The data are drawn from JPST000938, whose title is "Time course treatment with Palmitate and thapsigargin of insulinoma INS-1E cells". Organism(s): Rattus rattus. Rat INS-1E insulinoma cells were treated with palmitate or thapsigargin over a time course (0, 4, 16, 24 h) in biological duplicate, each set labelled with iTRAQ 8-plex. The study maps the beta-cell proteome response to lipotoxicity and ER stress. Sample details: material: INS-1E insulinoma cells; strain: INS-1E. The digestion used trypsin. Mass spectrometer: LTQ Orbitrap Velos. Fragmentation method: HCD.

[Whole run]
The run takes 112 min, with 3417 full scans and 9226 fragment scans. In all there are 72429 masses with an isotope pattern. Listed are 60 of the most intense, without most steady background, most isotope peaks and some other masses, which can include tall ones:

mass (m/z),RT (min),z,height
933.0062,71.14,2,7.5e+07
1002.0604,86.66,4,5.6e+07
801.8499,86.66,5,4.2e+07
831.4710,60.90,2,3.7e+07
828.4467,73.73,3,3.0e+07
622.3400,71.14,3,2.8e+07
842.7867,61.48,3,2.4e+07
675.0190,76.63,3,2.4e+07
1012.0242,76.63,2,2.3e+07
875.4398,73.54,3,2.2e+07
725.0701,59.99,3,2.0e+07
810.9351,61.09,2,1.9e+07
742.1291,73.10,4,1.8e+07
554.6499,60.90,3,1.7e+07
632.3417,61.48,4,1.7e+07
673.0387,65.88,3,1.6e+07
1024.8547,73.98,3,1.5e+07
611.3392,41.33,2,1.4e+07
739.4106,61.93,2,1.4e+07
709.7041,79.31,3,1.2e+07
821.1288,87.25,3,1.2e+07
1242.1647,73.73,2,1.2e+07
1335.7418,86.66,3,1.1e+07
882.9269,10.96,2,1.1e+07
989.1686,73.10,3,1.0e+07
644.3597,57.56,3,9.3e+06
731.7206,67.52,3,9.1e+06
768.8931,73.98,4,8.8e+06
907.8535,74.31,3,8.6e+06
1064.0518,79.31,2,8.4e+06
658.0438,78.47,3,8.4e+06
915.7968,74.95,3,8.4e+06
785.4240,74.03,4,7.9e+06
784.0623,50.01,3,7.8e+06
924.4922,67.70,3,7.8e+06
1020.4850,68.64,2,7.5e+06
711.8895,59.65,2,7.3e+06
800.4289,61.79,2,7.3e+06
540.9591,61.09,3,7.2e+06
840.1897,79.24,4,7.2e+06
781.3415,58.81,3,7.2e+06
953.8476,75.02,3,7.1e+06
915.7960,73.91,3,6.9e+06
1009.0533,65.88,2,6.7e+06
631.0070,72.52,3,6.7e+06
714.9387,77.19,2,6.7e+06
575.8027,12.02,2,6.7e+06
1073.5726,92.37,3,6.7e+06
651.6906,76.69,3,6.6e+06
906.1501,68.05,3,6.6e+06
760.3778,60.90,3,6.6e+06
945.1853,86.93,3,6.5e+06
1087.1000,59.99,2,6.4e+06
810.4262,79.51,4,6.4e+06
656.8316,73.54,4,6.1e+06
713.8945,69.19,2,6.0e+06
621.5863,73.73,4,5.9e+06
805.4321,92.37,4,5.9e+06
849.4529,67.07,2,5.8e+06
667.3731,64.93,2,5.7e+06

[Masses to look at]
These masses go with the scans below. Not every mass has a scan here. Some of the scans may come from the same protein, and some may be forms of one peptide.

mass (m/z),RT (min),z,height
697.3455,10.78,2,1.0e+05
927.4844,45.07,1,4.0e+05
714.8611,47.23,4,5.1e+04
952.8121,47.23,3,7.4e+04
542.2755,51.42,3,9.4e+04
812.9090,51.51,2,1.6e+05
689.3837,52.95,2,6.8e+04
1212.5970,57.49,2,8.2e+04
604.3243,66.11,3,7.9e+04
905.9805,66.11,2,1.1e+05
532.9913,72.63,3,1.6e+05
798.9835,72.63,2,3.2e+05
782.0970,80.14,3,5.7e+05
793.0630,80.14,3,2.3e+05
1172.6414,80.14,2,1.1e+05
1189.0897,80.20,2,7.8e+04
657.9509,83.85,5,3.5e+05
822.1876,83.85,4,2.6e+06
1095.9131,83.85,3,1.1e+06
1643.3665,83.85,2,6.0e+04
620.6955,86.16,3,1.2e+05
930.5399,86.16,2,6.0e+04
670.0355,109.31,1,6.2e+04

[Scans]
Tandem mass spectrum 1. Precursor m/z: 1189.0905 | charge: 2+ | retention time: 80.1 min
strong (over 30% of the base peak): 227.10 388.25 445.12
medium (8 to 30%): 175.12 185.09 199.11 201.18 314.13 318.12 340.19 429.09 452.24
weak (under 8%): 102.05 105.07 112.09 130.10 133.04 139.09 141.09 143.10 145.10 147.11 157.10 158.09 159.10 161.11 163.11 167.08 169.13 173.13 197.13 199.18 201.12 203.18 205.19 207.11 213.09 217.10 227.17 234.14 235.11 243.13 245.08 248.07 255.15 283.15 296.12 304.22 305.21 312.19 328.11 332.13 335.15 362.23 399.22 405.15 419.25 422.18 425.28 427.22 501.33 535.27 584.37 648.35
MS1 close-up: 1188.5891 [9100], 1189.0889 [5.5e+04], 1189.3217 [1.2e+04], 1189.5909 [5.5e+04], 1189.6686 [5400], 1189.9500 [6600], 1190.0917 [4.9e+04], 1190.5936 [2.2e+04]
Peak annotations: 175.12: y1, 318.12: y2-NH3, 452.24: b1, 158.09: y1-NH3, 405.15: y3-NH3, 112.09: immonium R-NH3, 335.15: y2, 422.18: y3, 102.05: immonium E, 501.33: b2-CH4SO, 535.27: y4, 133.04: immonium C(cam), 648.35: y5, 305.21: cleaved tag
Possible peptides:
#1 (itraq8)-M(ox)LM(ox)EDFSLSPEIILSC(cam)R	0.90

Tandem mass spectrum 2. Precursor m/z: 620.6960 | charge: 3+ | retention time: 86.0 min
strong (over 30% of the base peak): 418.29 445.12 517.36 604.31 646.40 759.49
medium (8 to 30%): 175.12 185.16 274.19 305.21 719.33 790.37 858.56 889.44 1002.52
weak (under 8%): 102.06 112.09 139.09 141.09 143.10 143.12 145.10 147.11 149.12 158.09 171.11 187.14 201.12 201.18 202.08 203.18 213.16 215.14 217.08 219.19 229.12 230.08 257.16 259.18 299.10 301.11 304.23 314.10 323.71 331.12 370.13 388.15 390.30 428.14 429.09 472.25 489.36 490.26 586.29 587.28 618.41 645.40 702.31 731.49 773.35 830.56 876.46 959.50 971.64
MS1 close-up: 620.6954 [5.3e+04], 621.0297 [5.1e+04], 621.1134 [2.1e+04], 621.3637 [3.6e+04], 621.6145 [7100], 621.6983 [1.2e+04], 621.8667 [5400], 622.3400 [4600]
Peak annotations: 646.40: b3, 418.29: b1, 759.49: b4, 604.31: y5, 517.36: b2, 175.12: y1, 790.37: y7, 274.19: y2, 858.56: b5, 889.44: y8, 719.33: y6, 185.16: internal LV-CO, 305.21: cleaved tag, 1002.52: y9, 390.30: a1, 587.28: y5-NH3, 102.06: immonium E, 731.49: a4, 618.41: a3, 213.16: internal LV, 158.09: y1-NH3, 257.16: y2-NH3, 202.08: internal NS, 229.12: internal VE, 971.64: b6, 331.12: internal NSE, 230.08: internal DN, 490.26: y4, 217.08: internal SE, 143.12: internal VA-CO, 702.31: y6-NH3, 773.35: y7-NH3, 586.29: y5-H2O, 489.36: a2, 301.11: internal ADN, 201.12: internal VE-CO, 830.56: a5, 472.25: y4-H2O, 112.09: immonium R-NH3, 388.15: internal ADNS, 171.11: internal VA
Possible peptides:
#1 (itraq8)-IVELVIVADNSEVR	0.99

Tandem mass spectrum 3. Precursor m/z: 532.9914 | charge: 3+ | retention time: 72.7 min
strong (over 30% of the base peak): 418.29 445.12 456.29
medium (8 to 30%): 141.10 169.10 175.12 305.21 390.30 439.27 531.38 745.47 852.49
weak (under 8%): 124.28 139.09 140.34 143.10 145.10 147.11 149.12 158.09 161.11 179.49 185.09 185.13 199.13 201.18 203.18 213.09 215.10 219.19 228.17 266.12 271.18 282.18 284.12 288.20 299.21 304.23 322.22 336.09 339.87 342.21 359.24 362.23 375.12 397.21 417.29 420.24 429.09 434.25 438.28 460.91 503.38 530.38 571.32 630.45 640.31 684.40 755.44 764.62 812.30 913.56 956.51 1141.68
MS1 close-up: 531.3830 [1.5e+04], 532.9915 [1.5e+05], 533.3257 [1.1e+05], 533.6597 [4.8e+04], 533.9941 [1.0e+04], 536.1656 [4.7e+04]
Peak annotations: 456.29: y4, 418.29: b1, 531.38: b2, 745.47: b4, 169.10: internal PA, 175.12: y1, 141.10: internal PA-CO, 852.49: y8, 305.21: cleaved tag, 439.27: y4-NH3, 390.30: a1, 913.56: b6, 282.18: internal PAL, 284.12: internal DPA, 630.45: b3, 755.44: y7, 271.18: y2-NH3, 684.40: y6, 185.09: internal DP-CO, 503.38: a2, 213.09: internal DP, 397.21: internal DPAL, 158.09: y1-NH3, 342.21: y3-NH3, 288.20: y2, 359.24: y3, 571.32: y5, 215.10: internal VD, 1141.68: b8, 438.28: y4-H2O, 185.13: internal AL
Possible peptides:
#1 (itraq8)-LIVDPALDPALR	0.99

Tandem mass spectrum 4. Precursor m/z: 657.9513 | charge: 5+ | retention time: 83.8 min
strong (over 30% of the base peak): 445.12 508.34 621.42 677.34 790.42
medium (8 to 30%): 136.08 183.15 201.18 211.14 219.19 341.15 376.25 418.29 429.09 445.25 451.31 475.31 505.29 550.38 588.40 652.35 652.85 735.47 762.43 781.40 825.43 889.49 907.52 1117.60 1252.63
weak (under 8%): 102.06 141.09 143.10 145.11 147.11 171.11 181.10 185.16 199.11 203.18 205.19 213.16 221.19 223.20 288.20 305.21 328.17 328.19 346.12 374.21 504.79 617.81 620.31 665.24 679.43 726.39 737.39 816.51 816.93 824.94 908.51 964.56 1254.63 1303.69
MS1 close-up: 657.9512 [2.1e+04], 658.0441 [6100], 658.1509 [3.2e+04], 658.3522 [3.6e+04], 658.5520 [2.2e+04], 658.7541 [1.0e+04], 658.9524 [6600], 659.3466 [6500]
Peak annotations: 677.34: b4, 790.42: b5, 652.85: y8++ isotope, 451.31: y1, 136.08: immonium Y, 652.35: y8++, 889.49: b6, 376.25: b1, 762.43: a5, 341.15: internal PQD, 505.29: b2, 550.38: y2, 1117.60: b8, 824.94: y11++, 305.21: cleaved tag, 328.19: internal VLD, 620.31: b3, 374.21: internal PLY, 1303.69: y8, 679.43: y3, 102.06: immonium E
Possible peptides:
#1 (itraq8)-AEDGIVLDFPLYPTFPQDFHEVK(itraq8)	0.99

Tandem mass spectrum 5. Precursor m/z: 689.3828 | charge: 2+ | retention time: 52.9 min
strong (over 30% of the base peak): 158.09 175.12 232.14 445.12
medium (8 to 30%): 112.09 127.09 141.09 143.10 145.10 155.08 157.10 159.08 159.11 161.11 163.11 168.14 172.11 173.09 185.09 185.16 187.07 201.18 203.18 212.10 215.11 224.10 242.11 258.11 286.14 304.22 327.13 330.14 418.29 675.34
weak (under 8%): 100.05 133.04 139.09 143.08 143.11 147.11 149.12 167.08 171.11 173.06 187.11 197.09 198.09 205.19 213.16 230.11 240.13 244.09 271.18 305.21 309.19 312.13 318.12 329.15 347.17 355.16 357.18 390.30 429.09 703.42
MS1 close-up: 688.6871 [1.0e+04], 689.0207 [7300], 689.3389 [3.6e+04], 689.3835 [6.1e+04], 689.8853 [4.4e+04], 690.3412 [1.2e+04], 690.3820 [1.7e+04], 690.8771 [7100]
Peak annotations: 232.14: y2, 175.12: y1, 158.09: y1-NH3, 418.29: b1, 258.11: internal ADA, 215.11: y2-NH3, 112.09: immonium R-NH3, 286.14: internal VAD, 675.34: y7, 212.10: internal AAS-H2O, 330.14: y3-NH3, 230.11: internal AAS, 305.21: cleaved tag, 703.42: b4, 357.18: internal VADA, 329.15: internal ADAA, 347.17: y3, 390.30: a1
Possible peptides:
#1 (itraq8)-IVADAASVDGR	0.99

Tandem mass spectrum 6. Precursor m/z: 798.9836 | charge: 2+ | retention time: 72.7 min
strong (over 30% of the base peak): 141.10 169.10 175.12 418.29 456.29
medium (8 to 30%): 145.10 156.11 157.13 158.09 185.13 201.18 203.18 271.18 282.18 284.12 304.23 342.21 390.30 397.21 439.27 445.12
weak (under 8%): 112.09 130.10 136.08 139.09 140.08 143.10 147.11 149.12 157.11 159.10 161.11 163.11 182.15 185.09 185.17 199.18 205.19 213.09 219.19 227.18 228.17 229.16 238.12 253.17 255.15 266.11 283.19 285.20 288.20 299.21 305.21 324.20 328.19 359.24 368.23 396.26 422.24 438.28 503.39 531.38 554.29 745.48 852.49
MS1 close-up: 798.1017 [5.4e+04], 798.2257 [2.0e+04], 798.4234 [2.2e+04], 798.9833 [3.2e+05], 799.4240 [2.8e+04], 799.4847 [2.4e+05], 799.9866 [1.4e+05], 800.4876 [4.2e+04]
The same neutral mass as scan 3, at another charge and at about the same time. The peaks in common include that scan's b1, b2, b4, y1, y2, y3, y4 and y8.
Peak annotations: 456.29: y4, 169.10: internal PA, 175.12: y1, 418.29: b1, 141.10: internal PA-CO, 439.27: y4-NH3, 271.18: y2-NH3, 158.09: y1-NH3, 282.18: internal PAL, 397.21: internal DPAL, 284.12: internal DPA, 157.13: internal AL-CO, 342.21: y3-NH3, 390.30: a1, 185.13: internal AL, 213.09: internal DP, 305.21: cleaved tag, 288.20: y2, 112.09: immonium R-NH3, 531.38: b2, 185.09: internal DP-CO, 438.28: y4-H2O, 852.49: y8, 745.48: b4, 359.24: y3, 157.11: y1-H2O, 283.19: internal PAL isotope, 503.39: a2, 554.29: y5-NH3, 328.19: internal IVD
Possible peptides:
#1 (itraq8)-LIVDPALDPALR	0.99

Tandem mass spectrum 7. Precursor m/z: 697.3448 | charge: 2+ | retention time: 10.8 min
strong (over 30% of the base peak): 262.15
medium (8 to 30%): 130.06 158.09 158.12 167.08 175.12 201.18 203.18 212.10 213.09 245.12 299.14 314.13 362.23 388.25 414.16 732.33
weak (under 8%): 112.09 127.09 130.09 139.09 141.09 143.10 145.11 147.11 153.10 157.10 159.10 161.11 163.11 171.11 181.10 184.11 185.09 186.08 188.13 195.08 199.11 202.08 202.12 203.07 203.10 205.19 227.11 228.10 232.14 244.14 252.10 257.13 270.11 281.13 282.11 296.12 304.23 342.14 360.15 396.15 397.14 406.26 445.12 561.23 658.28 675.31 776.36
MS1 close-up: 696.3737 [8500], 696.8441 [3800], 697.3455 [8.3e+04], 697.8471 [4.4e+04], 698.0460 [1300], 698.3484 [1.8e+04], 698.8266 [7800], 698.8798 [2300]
Peak annotations: 262.15: y2, 175.12: y1, 158.09: y1-NH3, 245.12: y2-NH3, 414.16: internal PNSD, 299.14: internal PNS, 314.13: internal PDT, 675.31: y6, 112.09: immonium R-NH3, 296.12: internal PDT-H2O, 776.36: y7, 244.14: y2-H2O, 561.23: y5-NH3, 406.26: b1, 658.28: y6-NH3, 360.15: y3-NH3, 281.13: internal PNS-H2O
Possible peptides:
#1 (itraq8)-TPDTPNSDSR	0.99

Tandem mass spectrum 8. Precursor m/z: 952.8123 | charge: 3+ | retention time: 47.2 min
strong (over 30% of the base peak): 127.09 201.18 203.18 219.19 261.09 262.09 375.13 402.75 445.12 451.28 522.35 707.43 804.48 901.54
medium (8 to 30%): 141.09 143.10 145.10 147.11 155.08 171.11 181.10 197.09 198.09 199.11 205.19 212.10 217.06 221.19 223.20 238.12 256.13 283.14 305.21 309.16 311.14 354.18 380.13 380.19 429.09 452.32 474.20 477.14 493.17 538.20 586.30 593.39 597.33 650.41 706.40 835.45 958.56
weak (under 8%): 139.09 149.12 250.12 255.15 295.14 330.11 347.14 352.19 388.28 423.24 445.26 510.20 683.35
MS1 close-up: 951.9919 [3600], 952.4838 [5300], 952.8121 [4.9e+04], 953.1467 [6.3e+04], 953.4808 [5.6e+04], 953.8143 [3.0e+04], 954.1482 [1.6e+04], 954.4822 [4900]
Peak annotations: 261.09: b2, 804.48: y6, 451.28: y7++, 901.54: y7, 707.43: y5, 402.75: y6++, 375.13: b3, 522.35: y2, 650.41: y4, 238.12: internal GPT-H2O, 538.20: b4, 283.14: internal PGGA, 958.56: y8, 197.09: b2-CH4SO, 212.10: internal GGP, 305.21: cleaved tag, 354.18: internal PGGAA, 380.19: internal PPGGA, 311.14: b3-CH4SO, 593.39: y3, 256.13: internal GPT, 309.16: internal GPPG, 706.40: internal SAK(itraq8)D, 474.20: b4-CH4SO, 347.14: a3, 510.20: a4
Possible peptides:
#1 (ac)-AM(ox)NYSAK(itraq8)DEVDGGPTGPPGGAAK(itraq8)	0.90

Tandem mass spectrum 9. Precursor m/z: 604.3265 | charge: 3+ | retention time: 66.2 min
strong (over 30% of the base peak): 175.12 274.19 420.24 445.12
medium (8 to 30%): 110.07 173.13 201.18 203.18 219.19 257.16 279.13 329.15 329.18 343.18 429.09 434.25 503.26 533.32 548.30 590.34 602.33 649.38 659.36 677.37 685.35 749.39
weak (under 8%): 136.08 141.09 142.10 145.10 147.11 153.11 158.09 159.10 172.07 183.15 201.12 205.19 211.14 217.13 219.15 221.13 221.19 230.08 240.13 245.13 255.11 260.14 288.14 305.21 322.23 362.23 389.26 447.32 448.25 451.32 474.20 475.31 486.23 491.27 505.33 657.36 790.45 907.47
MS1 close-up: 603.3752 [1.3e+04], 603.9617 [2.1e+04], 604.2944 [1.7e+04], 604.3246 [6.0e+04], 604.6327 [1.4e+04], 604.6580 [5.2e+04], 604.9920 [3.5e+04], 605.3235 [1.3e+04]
Peak annotations: 274.19: y2, 420.24: b1, 175.12: y1, 659.36: b4-H2O, 590.34: b3, 677.37: b4, 533.32: b2, 173.13: internal SL-CO, 602.33: y5, 649.38: a4, 749.39: y6, 503.26: y4, 329.15: internal VND, 257.16: y2-NH3, 505.33: a2, 305.21: cleaved tag, 158.09: y1-NH3, 201.12: internal SL, 230.08: internal ND, 907.47: y8, 486.23: y4-NH3, 790.45: b5, 172.07: internal NG
Possible peptides:
#1 (itraq8)-DLGSLNGTFVNDVR	0.99

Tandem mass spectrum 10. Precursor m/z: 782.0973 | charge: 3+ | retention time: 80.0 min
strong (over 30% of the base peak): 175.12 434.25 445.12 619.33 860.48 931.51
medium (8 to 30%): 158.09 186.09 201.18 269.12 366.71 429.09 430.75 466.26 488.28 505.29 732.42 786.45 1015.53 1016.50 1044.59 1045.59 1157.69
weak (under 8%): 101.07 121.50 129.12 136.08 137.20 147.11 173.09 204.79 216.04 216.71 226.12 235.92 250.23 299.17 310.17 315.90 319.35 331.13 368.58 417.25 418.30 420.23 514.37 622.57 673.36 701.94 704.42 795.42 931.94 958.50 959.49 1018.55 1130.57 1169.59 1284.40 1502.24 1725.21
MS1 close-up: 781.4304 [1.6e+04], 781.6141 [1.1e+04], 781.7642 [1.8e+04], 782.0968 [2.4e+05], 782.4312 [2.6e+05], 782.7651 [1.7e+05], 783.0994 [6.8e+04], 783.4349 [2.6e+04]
Peak annotations: 619.33: b3, 175.12: y1, 931.51: b6, 434.25: b1, 860.48: b5, 732.42: b4, 786.45: y7, 505.29: b2, 1045.59: b7 isotope, 1015.53: y10, 1044.59: b7, 158.09: y1-NH3, 186.09: internal AN, 1157.69: b8, 488.28: y4, 299.17: internal ANL, 101.07: immonium Q, 673.36: y6, 704.42: a4, 1169.59: y12-H2O, 417.25: y3, 331.13: internal TGGD, 958.50: y9, 173.09: internal AT
Possible peptides:
#1 (itraq8)-EANLQALIATGGDINAAIER	0.99

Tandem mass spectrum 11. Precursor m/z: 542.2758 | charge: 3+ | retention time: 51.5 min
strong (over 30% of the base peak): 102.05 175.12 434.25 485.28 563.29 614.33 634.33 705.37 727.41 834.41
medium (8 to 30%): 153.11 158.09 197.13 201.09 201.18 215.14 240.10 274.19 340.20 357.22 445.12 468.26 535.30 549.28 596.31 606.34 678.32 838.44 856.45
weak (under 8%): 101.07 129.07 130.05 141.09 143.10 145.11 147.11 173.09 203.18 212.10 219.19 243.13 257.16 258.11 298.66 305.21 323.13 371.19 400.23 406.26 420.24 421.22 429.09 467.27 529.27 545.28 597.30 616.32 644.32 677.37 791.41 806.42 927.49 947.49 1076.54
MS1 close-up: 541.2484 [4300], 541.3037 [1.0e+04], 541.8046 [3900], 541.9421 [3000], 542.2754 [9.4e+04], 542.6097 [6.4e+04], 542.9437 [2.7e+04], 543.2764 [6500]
Peak annotations: 563.29: b2, 634.33: b3, 434.25: b1, 614.33: y5-CH4SO, 485.28: y4-CH4SO, 102.05: immonium E, 705.37: b4, 175.12: y1, 834.41: b5, 727.41: y6-CH4SO, 678.32: y5, 274.19: y2, 549.28: y4, 535.30: a2, 215.14: internal EI-CO, 201.09: internal EA, 856.45: y7-CH4SO, 606.34: a3, 357.22: y3-CH4SO, 158.09: y1-NH3, 240.10: internal EQ-H2O, 806.42: a5, 947.49: b6, 257.16: y2-NH3, 677.37: a4, 421.22: y3, 243.13: internal EI, 927.49: y8-CH4SO, 305.21: cleaved tag, 406.26: a1, 173.09: internal EA-CO, 258.11: internal EQ, 791.41: y6, 616.32: b3-H2O, 1076.54: b7, 371.19: internal IEQ, 545.28: b2-H2O, 101.07: immonium Q
Possible peptides:
#1 (itraq8)-EEAAEIEQM(ox)VR	0.99

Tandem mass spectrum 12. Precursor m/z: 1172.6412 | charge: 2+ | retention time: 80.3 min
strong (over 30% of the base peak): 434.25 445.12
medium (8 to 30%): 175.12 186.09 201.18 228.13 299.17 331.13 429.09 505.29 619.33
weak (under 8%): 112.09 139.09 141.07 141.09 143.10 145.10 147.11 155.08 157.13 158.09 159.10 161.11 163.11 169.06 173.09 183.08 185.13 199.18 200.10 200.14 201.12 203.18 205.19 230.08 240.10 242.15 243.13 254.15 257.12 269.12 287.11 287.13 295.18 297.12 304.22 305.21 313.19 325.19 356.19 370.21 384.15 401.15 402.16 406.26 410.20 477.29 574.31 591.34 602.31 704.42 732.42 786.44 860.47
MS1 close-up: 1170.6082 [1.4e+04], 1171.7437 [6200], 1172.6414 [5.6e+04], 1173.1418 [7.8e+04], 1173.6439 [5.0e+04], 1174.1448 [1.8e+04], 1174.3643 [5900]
Same neutral mass as scan 10, in a different charge state and at about the same time. Recurring here: scan 10's b1, b2, b3, b4, b5, y1 and y7.
Peak annotations: 434.25: b1, 175.12: y1, 619.33: b3, 505.29: b2, 299.17: internal ANL, 331.13: internal TGGD, 158.09: y1-NH3, 257.12: internal NAA, 313.19: internal LQA, 406.26: a1, 786.44: y7, 732.42: b4, 230.08: internal GGD, 287.13: y2-NH3, 860.47: b5, 704.42: a4, 356.19: internal NLQ, 370.21: internal INAA, 112.09: immonium R-NH3, 477.29: a2, 305.21: cleaved tag, 591.34: a3, 602.31: b3-NH3
Possible peptides:
#1 (itraq8)-EANLQALIATGGDINAAIER	0.90

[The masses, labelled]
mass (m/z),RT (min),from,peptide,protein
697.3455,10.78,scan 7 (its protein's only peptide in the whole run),(itraq8)-TPDTPNSDSR,Pkn2 (rests on one peptide)
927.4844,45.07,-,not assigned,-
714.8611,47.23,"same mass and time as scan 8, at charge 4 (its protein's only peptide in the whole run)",(ac)-AM(ox)NYSAK(itraq8)DEVDGGPTGPPGGAAK(itraq8),Tmem30a (rests on one peptide)
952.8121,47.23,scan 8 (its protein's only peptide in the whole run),(ac)-AM(ox)NYSAK(itraq8)DEVDGGPTGPPGGAAK(itraq8),Tmem30a (rests on one peptide)
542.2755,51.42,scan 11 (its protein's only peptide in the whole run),(itraq8)-EEAAEIEQM(ox)VR,Poll (rests on one peptide)
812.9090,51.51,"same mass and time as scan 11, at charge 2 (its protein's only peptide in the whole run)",(itraq8)-EEAAEIEQM(ox)VR,Poll (rests on one peptide)
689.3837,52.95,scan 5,(itraq8)-IVADAASVDGR,Vwa8
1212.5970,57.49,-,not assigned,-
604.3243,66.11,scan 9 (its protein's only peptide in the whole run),(itraq8)-DLGSLNGTFVNDVR,Cep170 (rests on one peptide)
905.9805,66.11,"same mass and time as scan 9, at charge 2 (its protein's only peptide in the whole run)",(itraq8)-DLGSLNGTFVNDVR,Cep170 (rests on one peptide)
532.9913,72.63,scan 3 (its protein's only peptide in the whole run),(itraq8)-LIVDPALDPALR,Setd1a (rests on one peptide)
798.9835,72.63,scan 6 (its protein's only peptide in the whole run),(itraq8)-LIVDPALDPALR,Setd1a (rests on one peptide)
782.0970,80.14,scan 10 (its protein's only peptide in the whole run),(itraq8)-EANLQALIATGGDINAAIER,Ubqln4 (rests on one peptide)
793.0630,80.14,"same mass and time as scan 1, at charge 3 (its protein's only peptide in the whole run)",(itraq8)-M(ox)LM(ox)EDFSLSPEIILSC(cam)R,Glg1 (rests on one peptide)
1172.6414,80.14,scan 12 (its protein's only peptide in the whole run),(itraq8)-EANLQALIATGGDINAAIER,Ubqln4 (rests on one peptide)
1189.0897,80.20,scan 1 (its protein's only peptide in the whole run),(itraq8)-M(ox)LM(ox)EDFSLSPEIILSC(cam)R,Glg1 (rests on one peptide)
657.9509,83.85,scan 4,(itraq8)-AEDGIVLDFPLYPTFPQDFHEVK(itraq8),Pbld
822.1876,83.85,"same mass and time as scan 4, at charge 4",(itraq8)-AEDGIVLDFPLYPTFPQDFHEVK(itraq8),Pbld
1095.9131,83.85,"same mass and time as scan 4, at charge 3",(itraq8)-AEDGIVLDFPLYPTFPQDFHEVK(itraq8),Pbld
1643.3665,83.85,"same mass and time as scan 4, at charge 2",(itraq8)-AEDGIVLDFPLYPTFPQDFHEVK(itraq8),Pbld
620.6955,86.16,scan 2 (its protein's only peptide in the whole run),(itraq8)-IVELVIVADNSEVR,Adam15 (rests on one peptide)
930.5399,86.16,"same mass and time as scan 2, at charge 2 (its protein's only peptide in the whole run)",(itraq8)-IVELVIVADNSEVR,Adam15 (rests on one peptide)
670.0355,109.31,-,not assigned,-